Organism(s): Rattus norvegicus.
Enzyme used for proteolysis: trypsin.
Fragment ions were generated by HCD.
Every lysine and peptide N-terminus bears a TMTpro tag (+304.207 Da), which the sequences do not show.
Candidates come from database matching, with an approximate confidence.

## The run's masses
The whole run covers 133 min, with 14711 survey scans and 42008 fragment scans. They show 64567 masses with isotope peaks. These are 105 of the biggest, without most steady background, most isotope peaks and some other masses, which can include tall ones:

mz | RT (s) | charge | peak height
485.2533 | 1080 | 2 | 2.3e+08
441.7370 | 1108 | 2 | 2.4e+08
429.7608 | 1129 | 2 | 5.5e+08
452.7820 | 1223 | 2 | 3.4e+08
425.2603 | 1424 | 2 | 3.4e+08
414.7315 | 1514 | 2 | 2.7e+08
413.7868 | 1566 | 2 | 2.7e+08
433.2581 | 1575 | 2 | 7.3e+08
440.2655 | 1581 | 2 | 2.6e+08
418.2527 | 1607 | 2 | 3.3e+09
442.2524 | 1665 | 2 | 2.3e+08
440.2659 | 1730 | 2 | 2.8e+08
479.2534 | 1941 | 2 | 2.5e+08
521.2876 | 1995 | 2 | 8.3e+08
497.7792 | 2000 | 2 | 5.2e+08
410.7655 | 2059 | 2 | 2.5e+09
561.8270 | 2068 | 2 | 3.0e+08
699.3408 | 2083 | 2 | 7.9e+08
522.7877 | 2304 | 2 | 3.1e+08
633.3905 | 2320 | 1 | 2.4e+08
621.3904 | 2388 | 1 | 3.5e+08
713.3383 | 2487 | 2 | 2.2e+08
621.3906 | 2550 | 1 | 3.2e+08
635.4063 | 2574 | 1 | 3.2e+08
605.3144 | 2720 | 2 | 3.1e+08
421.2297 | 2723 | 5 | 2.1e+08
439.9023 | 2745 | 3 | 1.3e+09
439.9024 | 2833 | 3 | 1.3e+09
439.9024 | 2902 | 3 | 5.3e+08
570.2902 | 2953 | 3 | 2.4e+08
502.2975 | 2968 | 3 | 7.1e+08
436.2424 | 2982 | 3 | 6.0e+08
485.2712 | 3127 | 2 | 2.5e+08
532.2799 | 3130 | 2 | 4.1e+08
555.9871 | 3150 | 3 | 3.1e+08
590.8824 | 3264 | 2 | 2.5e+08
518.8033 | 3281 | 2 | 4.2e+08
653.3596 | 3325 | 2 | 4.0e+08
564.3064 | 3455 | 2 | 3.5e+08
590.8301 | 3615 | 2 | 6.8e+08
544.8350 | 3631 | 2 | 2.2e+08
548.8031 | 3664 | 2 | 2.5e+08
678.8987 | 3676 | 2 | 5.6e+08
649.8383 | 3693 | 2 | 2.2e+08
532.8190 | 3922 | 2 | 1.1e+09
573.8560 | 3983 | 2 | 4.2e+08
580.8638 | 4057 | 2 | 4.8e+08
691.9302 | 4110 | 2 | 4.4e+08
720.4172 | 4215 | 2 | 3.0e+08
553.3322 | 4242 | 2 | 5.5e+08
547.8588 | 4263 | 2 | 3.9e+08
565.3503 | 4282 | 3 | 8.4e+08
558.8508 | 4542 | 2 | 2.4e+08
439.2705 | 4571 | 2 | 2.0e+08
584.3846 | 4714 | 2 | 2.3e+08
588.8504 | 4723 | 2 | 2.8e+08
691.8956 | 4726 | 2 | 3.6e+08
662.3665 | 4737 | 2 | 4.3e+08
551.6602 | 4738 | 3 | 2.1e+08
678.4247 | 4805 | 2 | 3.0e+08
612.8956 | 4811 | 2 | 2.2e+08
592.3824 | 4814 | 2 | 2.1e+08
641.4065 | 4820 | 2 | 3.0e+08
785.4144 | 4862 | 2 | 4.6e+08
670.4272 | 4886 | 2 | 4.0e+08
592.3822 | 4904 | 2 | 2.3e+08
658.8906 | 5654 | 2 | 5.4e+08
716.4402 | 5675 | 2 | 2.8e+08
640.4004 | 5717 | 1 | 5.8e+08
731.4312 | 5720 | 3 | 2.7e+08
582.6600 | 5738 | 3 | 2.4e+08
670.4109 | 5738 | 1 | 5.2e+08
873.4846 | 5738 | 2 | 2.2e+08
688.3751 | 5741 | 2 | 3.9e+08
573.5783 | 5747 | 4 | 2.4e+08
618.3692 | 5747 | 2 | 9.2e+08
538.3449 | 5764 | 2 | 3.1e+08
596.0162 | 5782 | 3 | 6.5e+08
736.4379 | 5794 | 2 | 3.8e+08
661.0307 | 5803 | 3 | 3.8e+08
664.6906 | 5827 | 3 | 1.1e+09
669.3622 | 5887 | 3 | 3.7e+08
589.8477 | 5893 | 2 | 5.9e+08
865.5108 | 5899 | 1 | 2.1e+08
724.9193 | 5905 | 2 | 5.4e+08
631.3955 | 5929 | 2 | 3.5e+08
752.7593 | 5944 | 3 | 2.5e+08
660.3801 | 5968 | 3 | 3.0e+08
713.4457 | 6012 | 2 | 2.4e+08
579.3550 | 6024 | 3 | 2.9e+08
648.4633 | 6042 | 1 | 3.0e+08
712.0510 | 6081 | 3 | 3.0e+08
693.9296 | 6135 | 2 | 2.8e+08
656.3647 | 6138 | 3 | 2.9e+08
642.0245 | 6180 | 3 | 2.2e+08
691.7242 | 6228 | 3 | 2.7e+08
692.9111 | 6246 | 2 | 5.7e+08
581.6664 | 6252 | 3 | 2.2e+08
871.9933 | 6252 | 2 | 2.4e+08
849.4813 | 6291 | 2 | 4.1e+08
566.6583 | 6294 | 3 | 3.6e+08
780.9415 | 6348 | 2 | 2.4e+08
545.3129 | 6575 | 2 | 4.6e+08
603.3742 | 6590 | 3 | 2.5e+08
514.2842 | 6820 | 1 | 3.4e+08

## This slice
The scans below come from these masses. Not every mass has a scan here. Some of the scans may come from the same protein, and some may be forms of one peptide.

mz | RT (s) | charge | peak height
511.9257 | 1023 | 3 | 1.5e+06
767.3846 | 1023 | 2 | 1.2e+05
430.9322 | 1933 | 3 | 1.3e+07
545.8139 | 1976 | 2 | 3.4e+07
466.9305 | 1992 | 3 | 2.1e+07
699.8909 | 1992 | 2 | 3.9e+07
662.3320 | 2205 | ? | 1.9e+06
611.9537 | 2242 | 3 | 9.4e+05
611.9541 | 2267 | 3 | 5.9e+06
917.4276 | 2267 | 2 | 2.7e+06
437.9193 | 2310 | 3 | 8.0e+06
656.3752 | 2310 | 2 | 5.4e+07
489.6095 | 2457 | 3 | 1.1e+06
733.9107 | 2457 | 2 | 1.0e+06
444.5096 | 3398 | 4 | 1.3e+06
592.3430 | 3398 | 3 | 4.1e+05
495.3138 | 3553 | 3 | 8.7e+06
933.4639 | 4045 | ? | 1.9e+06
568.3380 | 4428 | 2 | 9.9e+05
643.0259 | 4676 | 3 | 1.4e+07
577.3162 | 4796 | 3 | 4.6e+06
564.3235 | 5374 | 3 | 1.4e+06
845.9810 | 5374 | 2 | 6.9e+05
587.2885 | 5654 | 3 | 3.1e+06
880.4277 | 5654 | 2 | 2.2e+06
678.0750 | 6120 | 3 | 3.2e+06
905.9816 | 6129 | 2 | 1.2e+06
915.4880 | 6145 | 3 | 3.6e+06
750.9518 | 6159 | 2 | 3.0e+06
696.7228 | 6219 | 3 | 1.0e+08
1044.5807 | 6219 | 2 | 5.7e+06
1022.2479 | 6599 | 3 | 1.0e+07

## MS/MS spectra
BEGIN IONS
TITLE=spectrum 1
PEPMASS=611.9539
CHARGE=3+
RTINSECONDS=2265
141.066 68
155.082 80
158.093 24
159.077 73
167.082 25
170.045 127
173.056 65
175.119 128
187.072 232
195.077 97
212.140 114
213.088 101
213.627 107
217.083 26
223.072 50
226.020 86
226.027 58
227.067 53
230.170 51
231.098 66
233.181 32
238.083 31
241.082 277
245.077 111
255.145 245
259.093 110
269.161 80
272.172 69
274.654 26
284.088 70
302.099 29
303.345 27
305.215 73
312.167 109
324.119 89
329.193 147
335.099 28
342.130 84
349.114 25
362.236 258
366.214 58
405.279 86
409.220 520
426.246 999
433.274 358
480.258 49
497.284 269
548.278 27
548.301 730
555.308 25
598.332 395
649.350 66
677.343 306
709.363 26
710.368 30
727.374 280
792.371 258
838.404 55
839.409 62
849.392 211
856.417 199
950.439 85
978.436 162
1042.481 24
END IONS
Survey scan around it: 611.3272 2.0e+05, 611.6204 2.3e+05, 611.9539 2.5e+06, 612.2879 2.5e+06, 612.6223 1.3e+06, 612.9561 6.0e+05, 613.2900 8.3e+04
Match: GADEDGEEETAPGPR (very high)
Assigned peaks: y4 426.246, b3 548.301, y4-NH3 409.220, y6 598.332, b2 433.274, b4 677.343, y7 727.374, int. EE-H2O 241.082, y5 497.284, b1 362.236, b5 792.371, y2-NH3 255.145, int. AD 187.072, b6 849.392, y8 856.417, b7 978.436, y3 329.193, y1 175.119, int. DE 245.077, int. EE 259.093, y3-NH3 312.167, y4²⁺ 213.627, int. ET-H2O 213.088, a2 405.279, a7 950.439, int. PG 155.082, whole tag 305.215, int. AD-CO 159.077, int. EDG-H2O 284.088, y2 272.172, int. ET 231.098, a4 649.350, int. DG 173.056, y8-H2O 838.404, int. DE-H2O 227.067, y5-NH3 480.258, int. EDG 302.099, int. DE-CO 217.083, y7-H2O 709.363, y10 1042.481, y1-NH3 158.093

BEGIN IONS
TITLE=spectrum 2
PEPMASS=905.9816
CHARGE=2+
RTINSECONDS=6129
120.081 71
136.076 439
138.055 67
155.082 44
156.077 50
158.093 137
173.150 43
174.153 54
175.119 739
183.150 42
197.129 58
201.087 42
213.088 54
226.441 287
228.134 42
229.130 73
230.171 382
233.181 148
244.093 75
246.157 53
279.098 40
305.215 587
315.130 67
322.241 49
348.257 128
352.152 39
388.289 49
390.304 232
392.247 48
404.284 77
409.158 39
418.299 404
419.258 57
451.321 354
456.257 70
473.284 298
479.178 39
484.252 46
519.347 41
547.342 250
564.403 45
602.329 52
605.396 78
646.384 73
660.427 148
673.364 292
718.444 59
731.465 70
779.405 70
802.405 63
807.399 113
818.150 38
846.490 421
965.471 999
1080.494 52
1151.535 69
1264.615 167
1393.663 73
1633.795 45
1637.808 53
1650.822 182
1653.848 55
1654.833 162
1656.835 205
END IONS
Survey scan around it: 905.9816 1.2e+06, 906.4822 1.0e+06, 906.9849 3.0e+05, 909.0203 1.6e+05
Match: LELADYEAENLAR (very high)
Assigned peaks: y8 965.471, y1 175.119, whole tag 305.215, immonium Y 136.076, b5 846.490, b1 418.299, y4 473.284, y6 673.364, b2 547.342, a1 390.304, y11 1264.615, b3 660.427, y1-NH3 158.093, int. EN 244.093, y2-NH3 229.130, y12 1393.663, y4-NH3 456.257, b4 731.465, y10 1151.535, int. AEN 315.130, y7 802.405, y2 246.157, y5 602.329, y9 1080.494, int. NL 228.134, int. EA 201.087, a2 519.347, int. DY 279.098, int. ADYE 479.178

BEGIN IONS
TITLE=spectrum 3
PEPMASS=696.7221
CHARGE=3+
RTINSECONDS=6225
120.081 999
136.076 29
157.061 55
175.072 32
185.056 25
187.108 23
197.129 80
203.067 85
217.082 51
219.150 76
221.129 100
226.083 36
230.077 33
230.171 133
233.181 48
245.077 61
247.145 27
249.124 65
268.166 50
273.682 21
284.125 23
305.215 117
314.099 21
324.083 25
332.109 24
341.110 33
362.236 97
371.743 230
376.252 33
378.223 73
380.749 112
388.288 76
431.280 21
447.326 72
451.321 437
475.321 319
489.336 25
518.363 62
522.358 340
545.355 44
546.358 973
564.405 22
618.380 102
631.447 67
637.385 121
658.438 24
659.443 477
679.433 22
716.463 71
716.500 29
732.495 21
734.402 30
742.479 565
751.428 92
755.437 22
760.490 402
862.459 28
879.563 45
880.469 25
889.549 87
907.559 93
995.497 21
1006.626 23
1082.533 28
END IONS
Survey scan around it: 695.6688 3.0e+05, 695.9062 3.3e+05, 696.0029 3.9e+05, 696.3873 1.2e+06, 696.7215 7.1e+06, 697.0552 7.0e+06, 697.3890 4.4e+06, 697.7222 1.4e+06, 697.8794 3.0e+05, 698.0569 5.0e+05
Match: GLAITFVSDENDAK (very high)
Assigned peaks: immonium F 120.081, b3 546.358, b5-H2O 742.479, b4 659.443, y1 451.321, b5 760.490, y2 522.358, b2 475.321, y3 637.385, whole tag 305.215, int. TF-CO 221.129, b1 362.236, b6 907.559, y4 751.428, b6-H2O 889.549, int. SD 203.067, int. FV-CO 219.150, a2 447.326, a4 631.447, int. TF 249.124, a3 518.363, int. DE 245.077, int. DE-CO 217.082, a6 879.563, int. ND 230.077, int. SD-CO 175.072, y4-NH3 734.402, y5-H2O 862.459, y7 1082.533, int. FV 247.145, int. SD-H2O 185.056, y5 880.469, int. SDE 332.109, b7 1006.626, int. VS 187.108, int. SDE-H2O 314.099, y6 995.497, a5 732.495

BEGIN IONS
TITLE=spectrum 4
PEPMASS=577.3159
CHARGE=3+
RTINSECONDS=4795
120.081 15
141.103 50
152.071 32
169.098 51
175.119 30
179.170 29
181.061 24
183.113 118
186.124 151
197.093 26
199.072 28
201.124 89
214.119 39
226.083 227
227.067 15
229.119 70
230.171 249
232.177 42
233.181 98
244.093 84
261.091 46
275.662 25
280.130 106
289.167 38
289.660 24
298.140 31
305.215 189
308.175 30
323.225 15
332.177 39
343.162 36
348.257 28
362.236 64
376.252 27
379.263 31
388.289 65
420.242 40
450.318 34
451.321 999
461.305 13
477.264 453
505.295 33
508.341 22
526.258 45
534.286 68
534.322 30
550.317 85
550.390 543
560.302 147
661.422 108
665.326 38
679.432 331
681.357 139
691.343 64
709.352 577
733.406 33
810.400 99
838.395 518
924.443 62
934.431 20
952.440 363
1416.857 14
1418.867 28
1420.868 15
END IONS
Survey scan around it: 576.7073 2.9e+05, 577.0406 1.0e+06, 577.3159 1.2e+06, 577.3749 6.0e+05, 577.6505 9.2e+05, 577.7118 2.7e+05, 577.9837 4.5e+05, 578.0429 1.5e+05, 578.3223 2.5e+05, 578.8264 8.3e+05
Match: GDTMENVEVK (very high)
Assigned peaks: y1 451.321, b4 709.352, y2 550.390, b5 838.395, b2 477.264, b6 952.440, y3 679.432, int. EN-H2O 226.083, whole tag 305.215, int. NV-CO 186.124, b3-H2O 560.302, a4 681.357, y3-H2O 661.422, a5 810.400, int. VE-CO 201.124, a3 550.317, int. EN 244.093, int. VE 229.119, b1 362.236, b4-H2O 691.343, a6 924.443, int. ME 261.091, int. NV 214.119, int. ENV 343.162, b6-H2O 934.431

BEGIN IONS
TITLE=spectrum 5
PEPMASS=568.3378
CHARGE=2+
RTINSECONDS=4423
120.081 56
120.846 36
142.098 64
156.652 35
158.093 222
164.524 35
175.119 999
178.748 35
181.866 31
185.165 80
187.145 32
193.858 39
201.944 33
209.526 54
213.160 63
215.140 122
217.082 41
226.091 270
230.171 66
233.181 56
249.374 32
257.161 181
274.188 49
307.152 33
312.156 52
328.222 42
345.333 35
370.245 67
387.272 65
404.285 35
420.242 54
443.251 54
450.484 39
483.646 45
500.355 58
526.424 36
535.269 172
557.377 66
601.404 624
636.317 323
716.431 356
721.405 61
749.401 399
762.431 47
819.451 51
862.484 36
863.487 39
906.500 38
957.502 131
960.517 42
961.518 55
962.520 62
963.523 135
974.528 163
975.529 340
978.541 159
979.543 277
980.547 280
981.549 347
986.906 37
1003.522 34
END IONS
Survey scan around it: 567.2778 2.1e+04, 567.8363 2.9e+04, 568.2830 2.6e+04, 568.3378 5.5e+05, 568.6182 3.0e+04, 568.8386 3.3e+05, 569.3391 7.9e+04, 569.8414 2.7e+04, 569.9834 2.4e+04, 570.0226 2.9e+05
Match: DDTLLVR (very high)
Assigned peaks: y1 175.119, y5 601.404, b4 749.401, y6 716.431, b3 636.317, y1-NH3 158.093, y2-NH3 257.161, b2 535.269, int. TL 215.140, int. LV-CO 185.165, y3-NH3 370.245, y3 387.272, int. LV 213.160, a4 721.405, y4 500.355, b1 420.242, int. DTLL 443.251, y2 274.188, int. TLL 328.222, int. DT 217.082, b5 iso1 863.487, b5 862.484, int. TL-CO 187.145

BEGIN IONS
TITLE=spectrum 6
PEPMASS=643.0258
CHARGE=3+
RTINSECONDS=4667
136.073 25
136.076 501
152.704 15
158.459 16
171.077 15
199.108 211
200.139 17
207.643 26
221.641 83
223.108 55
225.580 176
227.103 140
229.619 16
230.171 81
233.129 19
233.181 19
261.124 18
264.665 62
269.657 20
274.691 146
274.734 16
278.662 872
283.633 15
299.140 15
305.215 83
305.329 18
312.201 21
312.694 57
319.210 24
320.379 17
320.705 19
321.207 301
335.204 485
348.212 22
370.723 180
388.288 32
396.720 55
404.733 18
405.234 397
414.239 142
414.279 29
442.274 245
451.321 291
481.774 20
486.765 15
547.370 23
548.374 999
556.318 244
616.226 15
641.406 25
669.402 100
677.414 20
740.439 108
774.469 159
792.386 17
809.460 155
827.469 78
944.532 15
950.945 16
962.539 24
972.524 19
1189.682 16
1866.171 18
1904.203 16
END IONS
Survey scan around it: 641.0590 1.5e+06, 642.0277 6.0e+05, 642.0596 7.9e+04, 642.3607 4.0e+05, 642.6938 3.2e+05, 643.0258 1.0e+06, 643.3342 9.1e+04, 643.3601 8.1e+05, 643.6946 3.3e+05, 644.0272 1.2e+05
Match: HNLASYYPEPK (very high)
Assigned peaks: y2 548.374, b2²⁺ 278.662, immonium Y 136.076, b3²⁺ 335.204, b5-H2O²⁺ 405.234, y1 451.321, b1 442.274, b2 556.318, int. PE-CO 199.108, b4²⁺ 370.723, y4 774.469, b5-H2O 809.460, y2²⁺ 274.691, b5²⁺ 414.239, int. PE 227.103, b4 740.439, b3 669.402, whole tag 305.215, b1²⁺ 221.641, b5 827.469, a1 414.279, a3 641.406, y3 677.414, b2-H2O²⁺ 269.657, b6-H2O 972.524, int. YP-CO 233.129, int. YP 261.124, b6-H2O²⁺ 486.765

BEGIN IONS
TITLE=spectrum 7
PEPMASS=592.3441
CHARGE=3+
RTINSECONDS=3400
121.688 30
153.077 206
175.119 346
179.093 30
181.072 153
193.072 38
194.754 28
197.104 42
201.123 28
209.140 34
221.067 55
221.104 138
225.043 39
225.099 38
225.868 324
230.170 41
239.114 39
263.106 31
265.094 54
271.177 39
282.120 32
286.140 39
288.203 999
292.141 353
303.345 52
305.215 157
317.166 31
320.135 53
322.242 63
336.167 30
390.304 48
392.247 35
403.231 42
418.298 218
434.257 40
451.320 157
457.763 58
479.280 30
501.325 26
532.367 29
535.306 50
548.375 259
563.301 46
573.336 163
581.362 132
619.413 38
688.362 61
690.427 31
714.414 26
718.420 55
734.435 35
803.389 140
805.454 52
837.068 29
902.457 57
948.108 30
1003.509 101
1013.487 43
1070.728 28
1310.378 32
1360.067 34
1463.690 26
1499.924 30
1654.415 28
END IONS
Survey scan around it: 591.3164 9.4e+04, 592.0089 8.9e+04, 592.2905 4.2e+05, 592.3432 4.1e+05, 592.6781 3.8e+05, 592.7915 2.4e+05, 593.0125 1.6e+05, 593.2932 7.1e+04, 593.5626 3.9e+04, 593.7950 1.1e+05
Match: IYHSHVDAPK (high)
Assigned peaks: y2 548.375, b1 418.298, y1 451.320, whole tag 305.215, b2 581.362, b3 718.420, b4 805.454, a1 390.304, b4²⁺ 403.231, y3 619.413, y4 734.435, a3 690.427

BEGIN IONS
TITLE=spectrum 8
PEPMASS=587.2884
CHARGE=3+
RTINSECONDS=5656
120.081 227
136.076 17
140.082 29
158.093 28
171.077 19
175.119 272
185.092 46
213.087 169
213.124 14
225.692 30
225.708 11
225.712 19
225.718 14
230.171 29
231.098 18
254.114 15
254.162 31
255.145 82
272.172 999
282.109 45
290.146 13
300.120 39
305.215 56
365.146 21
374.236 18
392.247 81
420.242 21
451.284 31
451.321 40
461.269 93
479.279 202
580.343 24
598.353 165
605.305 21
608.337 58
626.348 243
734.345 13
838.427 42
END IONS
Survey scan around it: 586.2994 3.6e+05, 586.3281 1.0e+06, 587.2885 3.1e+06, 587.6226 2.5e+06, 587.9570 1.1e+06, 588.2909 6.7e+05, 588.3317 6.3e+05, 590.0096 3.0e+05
Match: SSFPDSTEAFDPR (very high)
Assigned peaks: y2 272.172, y1 175.119, b3 626.348, immonium F 120.081, b2 479.279, int. PD 213.087, a3 598.353, b2-H2O 461.269, y2-NH3 255.145, b1 392.247, b3-H2O 608.337, whole tag 305.215, int. PD-CO 185.092, int. PDS-H2O 282.109, b5 838.427, int. PDS 300.120, a2 451.284, y2-H2O 254.162, y1-NH3 158.093, y5 605.305, int. TE 231.098, y6 734.345

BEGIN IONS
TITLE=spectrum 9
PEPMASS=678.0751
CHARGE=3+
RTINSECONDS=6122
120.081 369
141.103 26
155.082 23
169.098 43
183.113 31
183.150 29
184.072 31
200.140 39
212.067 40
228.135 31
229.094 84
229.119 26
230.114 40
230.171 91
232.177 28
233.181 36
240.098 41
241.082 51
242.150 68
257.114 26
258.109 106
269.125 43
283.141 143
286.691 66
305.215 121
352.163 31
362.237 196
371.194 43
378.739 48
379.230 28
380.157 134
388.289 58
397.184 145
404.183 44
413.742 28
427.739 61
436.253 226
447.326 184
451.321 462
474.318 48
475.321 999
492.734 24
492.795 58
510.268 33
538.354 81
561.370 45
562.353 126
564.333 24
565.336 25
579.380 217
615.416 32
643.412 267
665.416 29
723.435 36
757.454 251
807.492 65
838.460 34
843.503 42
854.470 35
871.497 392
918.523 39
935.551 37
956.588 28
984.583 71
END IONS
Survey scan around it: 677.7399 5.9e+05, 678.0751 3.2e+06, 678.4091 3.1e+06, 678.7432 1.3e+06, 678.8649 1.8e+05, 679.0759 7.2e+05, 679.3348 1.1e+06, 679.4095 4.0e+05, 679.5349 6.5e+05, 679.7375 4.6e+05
Match: GIPANNIIQEVQK (very high)
Assigned peaks: b2 475.321, y1 451.321, b6 871.497, b4 643.412, b5 757.454, y2 579.380, b1 362.237, a2 447.326, int. PANN 397.184, int. PAN 283.141, y2-NH3 562.353, whole tag 305.215, int. QE 258.109, int. NN 229.094, b7 984.583, int. IQ 242.150, y4 807.492, y2-H2O 561.370, int. IQE 371.194, int. PA 169.098, a6 843.503, int. QE-H2O 240.098, int. QE-CO 230.114, int. NI-CO 200.140, y5-NH3 918.523, y5 935.551, b6-NH3 854.470, int. PANNI 510.268, a4 615.416, int. NI 228.135, a7 956.588, int. EV 229.119, int. PA-CO 141.103

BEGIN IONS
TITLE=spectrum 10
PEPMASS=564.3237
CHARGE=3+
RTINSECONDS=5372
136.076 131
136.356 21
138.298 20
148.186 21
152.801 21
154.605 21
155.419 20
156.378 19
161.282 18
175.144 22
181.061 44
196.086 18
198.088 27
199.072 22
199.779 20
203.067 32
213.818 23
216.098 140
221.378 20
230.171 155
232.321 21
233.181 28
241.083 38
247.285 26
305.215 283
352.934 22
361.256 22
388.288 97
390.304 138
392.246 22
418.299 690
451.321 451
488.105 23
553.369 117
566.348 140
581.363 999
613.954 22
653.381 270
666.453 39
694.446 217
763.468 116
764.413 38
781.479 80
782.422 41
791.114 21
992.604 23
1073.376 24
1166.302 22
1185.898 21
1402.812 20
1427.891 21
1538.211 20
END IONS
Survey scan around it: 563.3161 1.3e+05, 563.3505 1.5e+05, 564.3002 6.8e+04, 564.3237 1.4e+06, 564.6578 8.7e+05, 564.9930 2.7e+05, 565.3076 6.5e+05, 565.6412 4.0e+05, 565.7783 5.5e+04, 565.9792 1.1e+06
Match: LYISQESDK (very high)
Assigned peaks: b2 581.363, b1 418.299, y1 451.321, whole tag 305.215, y3 653.381, b3 694.446, y2 566.348, int. SQ 216.098, a1 390.304, immonium Y 136.076, a2 553.369, b4-H2O 763.468, b4 781.479, y4 782.422, a3 666.453, y4-H2O 764.413, int. SD 203.067, int. SQ-H2O 198.088

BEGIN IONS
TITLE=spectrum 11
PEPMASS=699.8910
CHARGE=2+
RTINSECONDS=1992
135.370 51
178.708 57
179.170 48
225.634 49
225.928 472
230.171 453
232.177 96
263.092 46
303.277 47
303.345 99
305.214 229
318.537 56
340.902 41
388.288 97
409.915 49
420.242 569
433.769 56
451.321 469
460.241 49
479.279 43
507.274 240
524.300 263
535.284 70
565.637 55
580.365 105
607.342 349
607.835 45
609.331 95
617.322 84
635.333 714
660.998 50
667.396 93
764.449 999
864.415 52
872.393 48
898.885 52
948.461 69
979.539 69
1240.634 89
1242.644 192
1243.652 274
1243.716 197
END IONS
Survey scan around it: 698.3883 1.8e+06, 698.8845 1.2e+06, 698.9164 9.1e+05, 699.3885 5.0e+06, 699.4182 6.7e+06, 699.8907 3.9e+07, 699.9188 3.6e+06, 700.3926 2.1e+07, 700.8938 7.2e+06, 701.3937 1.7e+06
Match: DSQPSEK (very high)
Assigned peaks: y4 764.449, b3 635.333, b1 420.242, y1 451.321, a3 607.342, b2 507.274, whole tag 305.214, y2 580.365, y3 667.396, b3-H2O 617.322, y6 979.539, b6 948.461, a2 479.279

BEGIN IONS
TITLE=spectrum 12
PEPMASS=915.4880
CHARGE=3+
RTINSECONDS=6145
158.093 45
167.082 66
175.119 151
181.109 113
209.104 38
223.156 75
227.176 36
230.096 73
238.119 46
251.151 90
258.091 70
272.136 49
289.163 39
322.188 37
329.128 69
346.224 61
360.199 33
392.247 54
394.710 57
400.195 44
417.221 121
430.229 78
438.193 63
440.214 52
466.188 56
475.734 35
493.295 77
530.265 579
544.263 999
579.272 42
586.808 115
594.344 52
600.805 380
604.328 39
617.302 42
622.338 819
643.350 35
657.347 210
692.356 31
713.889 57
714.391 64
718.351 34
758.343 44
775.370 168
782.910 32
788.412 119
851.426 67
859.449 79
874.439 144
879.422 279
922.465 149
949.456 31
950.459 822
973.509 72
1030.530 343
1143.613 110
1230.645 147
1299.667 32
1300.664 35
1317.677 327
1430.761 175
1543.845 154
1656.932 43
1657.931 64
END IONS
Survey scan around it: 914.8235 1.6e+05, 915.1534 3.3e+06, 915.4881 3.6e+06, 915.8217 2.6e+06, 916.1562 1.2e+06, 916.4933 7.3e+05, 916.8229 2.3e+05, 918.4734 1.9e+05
Match: MEYLDMVLNETLRLYPIGNR (low)
Assigned peaks: y1 175.119, b16²⁺ 1143.613, y14 1657.931, y12-H2O²⁺ 714.391, y2-NH3 272.136, y1-NH3 158.093, y2 289.163, b8 iso1 1300.664, y6²⁺ 360.199, b8 1299.667

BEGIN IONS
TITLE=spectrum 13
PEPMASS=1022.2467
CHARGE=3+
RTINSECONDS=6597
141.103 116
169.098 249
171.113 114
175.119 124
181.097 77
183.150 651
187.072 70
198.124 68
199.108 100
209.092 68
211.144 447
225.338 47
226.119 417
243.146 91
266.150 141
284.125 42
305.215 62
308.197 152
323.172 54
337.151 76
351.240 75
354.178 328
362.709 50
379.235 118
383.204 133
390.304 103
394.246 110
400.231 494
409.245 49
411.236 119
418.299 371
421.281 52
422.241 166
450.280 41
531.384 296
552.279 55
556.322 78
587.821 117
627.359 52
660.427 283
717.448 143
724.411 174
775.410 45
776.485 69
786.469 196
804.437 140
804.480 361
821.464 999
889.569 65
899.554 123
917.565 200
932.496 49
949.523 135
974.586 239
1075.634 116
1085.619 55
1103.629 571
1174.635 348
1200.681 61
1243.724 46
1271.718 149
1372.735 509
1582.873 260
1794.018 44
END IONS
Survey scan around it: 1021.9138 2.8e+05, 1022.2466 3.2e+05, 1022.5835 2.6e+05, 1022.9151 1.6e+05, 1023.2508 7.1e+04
Match: LLEGSLGEPAPLPLPTPQQPPAGVPQR as its M+1 isotope (high)
Assigned peaks: y8 821.464, int. PL-CO 183.150, b8 1103.629, y13 1372.735, y3 400.231, int. PL 211.144, int. PQ 226.119, b1 418.299, b5 804.480, y11 1174.635, int. PQQ 354.178, b2 531.384, b3 660.427, y15 1582.873, int. PA 169.098, b7 974.586, b6 917.565, b5-H2O 786.469, y7 724.411, int. PPAGV 422.241, int. PLP 308.197, b10 1271.718, b4 717.448, int. PAP 266.150, y8-NH3 804.437, y9 949.523, y3-NH3 383.204, y1 175.119, b6-H2O 899.554, y8²⁺ 411.236, int. PAPL 379.235, y11²⁺ 587.821, int. PA-CO 141.103, a8 1075.634, int. LG 171.113, a1 390.304, int. PT 199.108, y5 556.322, int. PT-H2O 181.097, int. EG 187.072, a5 776.485, int. PQ-CO 198.124, a6 889.569, whole tag 305.215, b9 1200.681, b8-H2O 1085.619, int. PTPQQ 552.279, int. QPP 323.172, y6 627.359, int. PLPL 421.281, y7²⁺ 362.709, int. PLPT 409.245, y9-NH3 932.496, a10 1243.724, int. GEP 284.125

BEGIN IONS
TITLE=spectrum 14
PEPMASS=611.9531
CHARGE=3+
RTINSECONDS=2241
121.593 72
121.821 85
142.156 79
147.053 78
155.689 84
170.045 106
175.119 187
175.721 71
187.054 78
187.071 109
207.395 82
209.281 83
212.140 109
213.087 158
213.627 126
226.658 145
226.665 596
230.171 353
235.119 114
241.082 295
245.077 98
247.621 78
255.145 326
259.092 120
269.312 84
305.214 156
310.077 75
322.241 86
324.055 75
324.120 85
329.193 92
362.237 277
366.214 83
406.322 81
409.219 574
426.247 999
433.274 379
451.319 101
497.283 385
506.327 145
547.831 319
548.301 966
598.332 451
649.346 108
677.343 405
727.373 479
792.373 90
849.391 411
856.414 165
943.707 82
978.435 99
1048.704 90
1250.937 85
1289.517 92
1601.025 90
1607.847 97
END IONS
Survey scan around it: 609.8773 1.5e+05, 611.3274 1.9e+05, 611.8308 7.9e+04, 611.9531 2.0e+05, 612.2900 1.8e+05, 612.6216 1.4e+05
The same precursor as scan 1 and at about the same time. The peaks in common include that scan's y1, y3, y4, y4²⁺, y5, y6, y7 and y8.
Match: GADEDGEEETAPGPR (very high)
Assigned peaks: y4 426.247, b3 548.301, y4-NH3 409.219, y7 727.373, y6 598.332, b6 849.391, b4 677.343, y5 497.283, b2 433.274, y2-NH3 255.145, int. EE-H2O 241.082, b1 362.237, y1 175.119, y8 856.414, whole tag 305.214, y4²⁺ 213.627, int. EE 259.092, int. AD 187.071, a4 649.346, b7 978.435, int. DE 245.077, y3 329.193, b5 792.373

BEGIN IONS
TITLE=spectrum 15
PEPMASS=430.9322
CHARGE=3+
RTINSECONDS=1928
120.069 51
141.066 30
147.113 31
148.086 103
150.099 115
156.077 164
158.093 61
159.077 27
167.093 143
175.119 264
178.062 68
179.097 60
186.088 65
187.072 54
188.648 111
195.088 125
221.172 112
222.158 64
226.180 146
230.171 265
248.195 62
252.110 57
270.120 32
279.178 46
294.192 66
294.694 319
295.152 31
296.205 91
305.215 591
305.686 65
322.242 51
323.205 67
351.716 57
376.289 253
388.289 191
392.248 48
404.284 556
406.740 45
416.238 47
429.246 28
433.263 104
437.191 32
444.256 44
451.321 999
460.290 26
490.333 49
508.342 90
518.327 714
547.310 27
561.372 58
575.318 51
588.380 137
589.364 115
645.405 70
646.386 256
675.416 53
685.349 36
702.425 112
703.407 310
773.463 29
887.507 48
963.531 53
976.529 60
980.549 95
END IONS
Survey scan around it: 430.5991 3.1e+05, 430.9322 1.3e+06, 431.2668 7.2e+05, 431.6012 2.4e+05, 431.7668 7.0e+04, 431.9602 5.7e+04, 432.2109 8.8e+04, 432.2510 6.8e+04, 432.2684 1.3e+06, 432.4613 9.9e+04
Match: VNGAGHK (moderate) or VNAGGHK (very low)
Assigned peaks for the leading candidate: y1 451.321, b2 518.327, whole tag 305.215, b1 404.284, y2²⁺ 294.694, b5 703.407, b4 646.386, a1 376.289, int. GH-CO 167.093, y2 588.380, int. GH 195.088, y3 645.405, y3²⁺ 323.205, int. GAG 186.088, a5 675.416, a2 490.333, y6 887.507, y6²⁺ 444.256, y5 773.463

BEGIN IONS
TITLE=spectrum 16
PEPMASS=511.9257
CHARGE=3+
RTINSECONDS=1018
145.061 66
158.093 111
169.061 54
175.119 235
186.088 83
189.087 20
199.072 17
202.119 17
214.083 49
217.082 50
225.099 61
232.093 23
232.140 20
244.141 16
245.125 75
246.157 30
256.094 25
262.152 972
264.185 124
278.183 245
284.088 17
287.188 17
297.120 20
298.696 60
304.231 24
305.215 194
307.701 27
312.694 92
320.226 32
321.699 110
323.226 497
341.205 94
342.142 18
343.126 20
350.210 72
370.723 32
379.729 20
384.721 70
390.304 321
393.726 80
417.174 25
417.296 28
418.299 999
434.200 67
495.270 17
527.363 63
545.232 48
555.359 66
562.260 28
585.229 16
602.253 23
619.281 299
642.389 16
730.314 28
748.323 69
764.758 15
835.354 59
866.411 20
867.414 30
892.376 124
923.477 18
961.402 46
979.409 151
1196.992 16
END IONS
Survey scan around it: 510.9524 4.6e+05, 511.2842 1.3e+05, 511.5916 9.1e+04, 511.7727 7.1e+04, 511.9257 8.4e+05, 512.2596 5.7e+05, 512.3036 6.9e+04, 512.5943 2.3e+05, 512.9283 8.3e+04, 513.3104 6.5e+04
Match: LHSGSEGQGDSR (very high)
Assigned peaks: b1 418.299, y2 262.152, a1 390.304, y6 619.281, b2²⁺ 278.183, y1 175.119, whole tag 305.215, y10 979.409, y9 892.376, y1-NH3 158.093, b3²⁺ 321.699, b4-H2O²⁺ 341.205, b3-H2O²⁺ 312.694, int. GQ 186.088, b5²⁺ 393.726, y2-NH3 245.125, b4²⁺ 350.210, b5-H2O²⁺ 384.721, y7 748.323, y4 434.200, int. SG 145.061, b2 555.359, a2 527.363, int. HS 225.099, y8 835.354, int. SE 217.082, int. SGS-H2O 214.083, y5-NH3 545.232, y10-H2O 961.402, y7-H2O 730.314, y5 562.260, y4-NH3 417.174, y6-NH3 602.253, int. SGS 232.093, int. SE-CO 189.087, int. SE-H2O 199.072, y2-H2O 244.141, b3 642.389

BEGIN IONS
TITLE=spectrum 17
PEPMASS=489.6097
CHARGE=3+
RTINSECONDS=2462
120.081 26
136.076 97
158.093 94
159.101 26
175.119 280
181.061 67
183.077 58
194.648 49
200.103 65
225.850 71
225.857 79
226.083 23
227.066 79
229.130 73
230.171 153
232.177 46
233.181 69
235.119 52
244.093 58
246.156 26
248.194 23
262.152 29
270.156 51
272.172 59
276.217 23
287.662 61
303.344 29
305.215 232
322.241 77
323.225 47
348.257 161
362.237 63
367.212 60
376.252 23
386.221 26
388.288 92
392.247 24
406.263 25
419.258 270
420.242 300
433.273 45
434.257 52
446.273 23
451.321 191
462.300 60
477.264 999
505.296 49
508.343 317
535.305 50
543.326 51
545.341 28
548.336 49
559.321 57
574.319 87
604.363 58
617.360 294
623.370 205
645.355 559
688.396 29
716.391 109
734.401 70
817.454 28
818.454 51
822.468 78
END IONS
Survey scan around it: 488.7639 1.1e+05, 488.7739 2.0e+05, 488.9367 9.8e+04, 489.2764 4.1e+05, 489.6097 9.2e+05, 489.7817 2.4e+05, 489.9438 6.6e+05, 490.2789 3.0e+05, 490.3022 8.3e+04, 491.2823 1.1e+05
Match: DGPAAQDGK (very high)
Assigned peaks: b2 477.264, b4 645.355, y2 508.343, b1 420.242, a4 617.360, whole tag 305.215, y3 623.370, y1 451.321, b5 716.391, b3 574.319, y5 822.468, y4-NH3 734.401, int. AQ 200.103, y4-H2O²⁺ 367.212, int. QD 244.093, a5 688.396, a1 392.247

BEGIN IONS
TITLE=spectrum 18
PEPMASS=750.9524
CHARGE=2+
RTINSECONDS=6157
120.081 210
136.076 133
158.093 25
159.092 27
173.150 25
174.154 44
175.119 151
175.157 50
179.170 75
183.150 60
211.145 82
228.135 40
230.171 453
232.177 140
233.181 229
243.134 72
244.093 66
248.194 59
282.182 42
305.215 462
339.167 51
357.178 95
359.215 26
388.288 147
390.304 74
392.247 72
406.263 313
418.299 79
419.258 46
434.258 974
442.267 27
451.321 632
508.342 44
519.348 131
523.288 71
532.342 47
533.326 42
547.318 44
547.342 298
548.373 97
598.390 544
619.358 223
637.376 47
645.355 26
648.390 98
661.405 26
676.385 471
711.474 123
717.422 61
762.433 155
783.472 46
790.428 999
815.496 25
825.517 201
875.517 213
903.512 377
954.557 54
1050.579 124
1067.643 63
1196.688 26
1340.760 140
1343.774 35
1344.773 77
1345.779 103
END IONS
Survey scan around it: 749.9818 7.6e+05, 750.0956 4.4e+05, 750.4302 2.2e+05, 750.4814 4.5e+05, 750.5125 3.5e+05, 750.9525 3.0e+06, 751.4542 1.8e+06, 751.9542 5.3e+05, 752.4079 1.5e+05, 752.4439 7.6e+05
Match: ELENIFK (high)
Assigned peaks: b4 790.428, b1 434.258, y1 451.321, y2 598.390, b3 676.385, whole tag 305.215, b5 903.512, a1 406.263, b2 547.342, a5 875.517, immonium F 120.081, y4 825.517, a4 762.433, a2 519.348, b6 1050.579, y3 711.474, a3 648.390, int. LEN 357.178, int. LE 243.134, int. EN 244.093, y6 1067.643, y5 954.557, int. LEN-H2O 339.167, int. NI 228.135

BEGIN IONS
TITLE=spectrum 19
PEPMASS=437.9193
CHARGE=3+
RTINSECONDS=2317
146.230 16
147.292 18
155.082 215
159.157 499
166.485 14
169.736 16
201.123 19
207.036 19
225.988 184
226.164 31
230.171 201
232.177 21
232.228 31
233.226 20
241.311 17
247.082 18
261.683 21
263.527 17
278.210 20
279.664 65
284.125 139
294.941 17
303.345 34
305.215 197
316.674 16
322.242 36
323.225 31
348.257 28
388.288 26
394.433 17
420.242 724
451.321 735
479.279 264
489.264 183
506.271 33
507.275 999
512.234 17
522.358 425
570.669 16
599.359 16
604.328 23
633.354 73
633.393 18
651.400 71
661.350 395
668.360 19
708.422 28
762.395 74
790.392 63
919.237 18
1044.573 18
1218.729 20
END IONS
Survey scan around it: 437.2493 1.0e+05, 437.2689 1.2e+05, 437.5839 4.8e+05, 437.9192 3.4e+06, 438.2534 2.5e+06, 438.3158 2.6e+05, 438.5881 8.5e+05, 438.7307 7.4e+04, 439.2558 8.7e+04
Match: DSPGEAK (very high)
Assigned peaks: b2 507.275, y1 451.321, b1 420.242, y2 522.358, b4 661.350, a2 479.279, int. PG 155.082, whole tag 305.215, b2-H2O 489.264, int. PGE 284.125, a5 762.395, a4 633.354, y3 651.400, b5 790.392, y1²⁺ 226.164, y4 708.422, b3 604.328, y2²⁺ 261.683, y3-H2O 633.393

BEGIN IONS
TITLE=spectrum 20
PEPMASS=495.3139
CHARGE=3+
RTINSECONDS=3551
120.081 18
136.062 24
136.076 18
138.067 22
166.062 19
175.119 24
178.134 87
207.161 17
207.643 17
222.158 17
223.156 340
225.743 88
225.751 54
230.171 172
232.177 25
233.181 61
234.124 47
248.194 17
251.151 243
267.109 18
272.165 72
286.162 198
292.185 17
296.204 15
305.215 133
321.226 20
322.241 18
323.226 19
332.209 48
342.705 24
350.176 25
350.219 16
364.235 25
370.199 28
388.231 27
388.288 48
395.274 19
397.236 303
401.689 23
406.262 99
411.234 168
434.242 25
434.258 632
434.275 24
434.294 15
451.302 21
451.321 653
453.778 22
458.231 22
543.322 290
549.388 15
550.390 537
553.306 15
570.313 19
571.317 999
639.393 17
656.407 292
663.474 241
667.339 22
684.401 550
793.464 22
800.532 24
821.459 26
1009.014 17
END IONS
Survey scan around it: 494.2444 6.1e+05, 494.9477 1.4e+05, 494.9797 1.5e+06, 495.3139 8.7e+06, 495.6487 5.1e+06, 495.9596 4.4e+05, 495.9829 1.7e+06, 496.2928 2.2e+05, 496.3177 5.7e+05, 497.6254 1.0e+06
Match: EHLHIVK (very high)
Assigned peaks: b2 571.317, y1 451.321, b1 434.258, b3 684.401, y2 550.390, int. HL-CO 223.156, a3 656.407, a2 543.322, int. HL 251.151, y3 663.474, b2²⁺ 286.162, b4²⁺ 411.234, whole tag 305.215, a1 406.262, b4 821.459, int. LHI 364.235, b3²⁺ 342.705, y4 800.532, a4 793.464, int. HIV 350.219, b2-H2O 553.306, y1-NH3 434.294

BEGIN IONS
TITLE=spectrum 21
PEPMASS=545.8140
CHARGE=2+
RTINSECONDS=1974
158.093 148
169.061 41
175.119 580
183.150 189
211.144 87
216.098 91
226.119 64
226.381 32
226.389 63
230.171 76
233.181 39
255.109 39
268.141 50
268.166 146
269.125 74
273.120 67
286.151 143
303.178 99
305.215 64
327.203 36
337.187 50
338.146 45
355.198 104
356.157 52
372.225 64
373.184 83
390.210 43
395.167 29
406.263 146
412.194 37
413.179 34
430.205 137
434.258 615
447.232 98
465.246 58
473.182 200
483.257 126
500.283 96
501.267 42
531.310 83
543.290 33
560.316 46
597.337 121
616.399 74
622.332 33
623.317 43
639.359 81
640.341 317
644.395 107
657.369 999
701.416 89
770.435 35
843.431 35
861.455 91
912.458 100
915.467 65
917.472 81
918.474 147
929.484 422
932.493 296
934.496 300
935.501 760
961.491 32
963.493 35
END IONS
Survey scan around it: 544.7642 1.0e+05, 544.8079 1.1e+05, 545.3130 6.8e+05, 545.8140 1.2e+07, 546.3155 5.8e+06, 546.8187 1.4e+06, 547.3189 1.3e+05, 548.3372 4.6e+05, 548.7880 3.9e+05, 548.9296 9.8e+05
Match: EPLGSQR (very high)
Assigned peaks: y6 657.369, b1 434.258, y1 175.119, y6-NH3 640.341, int. PL-CO 183.150, y1-NH3 158.093, int. PLG 268.166, a1 406.263, y2-NH3 286.151, y4-NH3 430.205, int. PLGSQ 483.257, b3 644.395, int. PLGS 355.198, y2 303.178, y4 447.232, int. SQ 216.098, b4 701.416, int. PL 211.144, b2 531.310, y3-NH3 373.184, y6-H2O 639.359, a3 616.399, int. GSQ 273.120, whole tag 305.215, y5 560.316, y3 390.210, int. GSQ-H2O 255.109, b5-H2O 770.435, y5-NH3 543.290

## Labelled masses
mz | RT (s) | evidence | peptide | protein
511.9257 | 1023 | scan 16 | LHSGSEGQGDSR | Rap1gap2
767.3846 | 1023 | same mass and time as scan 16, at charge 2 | LHSGSEGQGDSR | Rap1gap2
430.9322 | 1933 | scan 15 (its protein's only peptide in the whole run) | VNGAGHK (uncertain) | Pcsk6, if the peptide is right (rests on one peptide)
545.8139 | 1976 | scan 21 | EPLGSQR | Bsn
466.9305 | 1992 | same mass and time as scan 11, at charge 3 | DSQPSEK | Nefh
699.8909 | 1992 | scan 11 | DSQPSEK | Nefh
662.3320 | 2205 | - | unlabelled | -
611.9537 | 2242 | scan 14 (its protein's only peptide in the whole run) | GADEDGEEETAPGPR | Ttyh3 (rests on one peptide)
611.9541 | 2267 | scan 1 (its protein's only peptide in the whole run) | GADEDGEEETAPGPR | Ttyh3 (rests on one peptide)
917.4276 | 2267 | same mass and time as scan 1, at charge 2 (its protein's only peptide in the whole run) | GADEDGEEETAPGPR | Ttyh3 (rests on one peptide)
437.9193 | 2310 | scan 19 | DSPGEAK | Nefh
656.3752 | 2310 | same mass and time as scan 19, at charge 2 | DSPGEAK | Nefh
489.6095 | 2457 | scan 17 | DGPAAQDGK | Magi2 (or a close relative)
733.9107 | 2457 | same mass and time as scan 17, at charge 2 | DGPAAQDGK | Magi2 (or a close relative)
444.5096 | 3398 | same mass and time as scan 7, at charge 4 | IYHSHVDAPK | Cp
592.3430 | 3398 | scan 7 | IYHSHVDAPK | Cp
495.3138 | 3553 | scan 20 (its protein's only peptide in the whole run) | EHLHIVK | Lman1 (rests on one peptide)
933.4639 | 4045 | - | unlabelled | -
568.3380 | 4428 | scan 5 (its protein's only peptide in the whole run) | DDTLLVR | Traf6 (rests on one peptide)
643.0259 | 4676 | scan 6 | HNLASYYPEPK | Me3
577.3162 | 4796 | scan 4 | GDTMENVEVK | Ppp1r9a
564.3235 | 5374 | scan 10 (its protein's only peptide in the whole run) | LYISQESDK | Pi4ka (rests on one peptide)
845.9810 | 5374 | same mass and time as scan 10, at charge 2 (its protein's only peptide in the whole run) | LYISQESDK | Pi4ka (rests on one peptide)
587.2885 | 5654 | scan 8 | SSFPDSTEAFDPR | Magi2
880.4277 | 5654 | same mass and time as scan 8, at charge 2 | SSFPDSTEAFDPR | Magi2
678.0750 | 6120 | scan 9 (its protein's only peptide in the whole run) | GIPANNIIQEVQK | Abca5 (rests on one peptide)
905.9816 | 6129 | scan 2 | LELADYEAENLAR | Rgs6
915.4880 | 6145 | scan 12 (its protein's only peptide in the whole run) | MEYLDMVLNETLRLYPIGNR (uncertain) | Cyp3a1 (or a close relative), if the peptide is right (rests on one peptide)
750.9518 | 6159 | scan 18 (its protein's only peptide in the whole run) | ELENIFK | Complement component C7 (A0ABK0M8W6) (rests on one peptide)
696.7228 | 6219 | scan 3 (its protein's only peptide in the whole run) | GLAITFVSDENDAK | Ddx39b (rests on one peptide)
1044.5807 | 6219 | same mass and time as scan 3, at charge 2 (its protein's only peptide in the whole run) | GLAITFVSDENDAK | Ddx39b (rests on one peptide)
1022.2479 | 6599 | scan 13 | LLEGSLGEPAPLPLPTPQQPPAGVPQR as its M+1 isotope | -

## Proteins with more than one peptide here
- Scans 8 and 17: 2 peptides of Membrane-associated guanylate kinase, WW and PDZ domain-containing protein 2 (Magi2, O88382). These scans cover residues 458-466 and 726-738 of its 1277 residues. 1 of the peptides could also come from a close relative.
- Scans 11 and 19: 2 peptides of Neurofilament heavy polypeptide (Nefh, P16884). These scans cover residues 936-942 and 1055-1061 of its 1072 residues.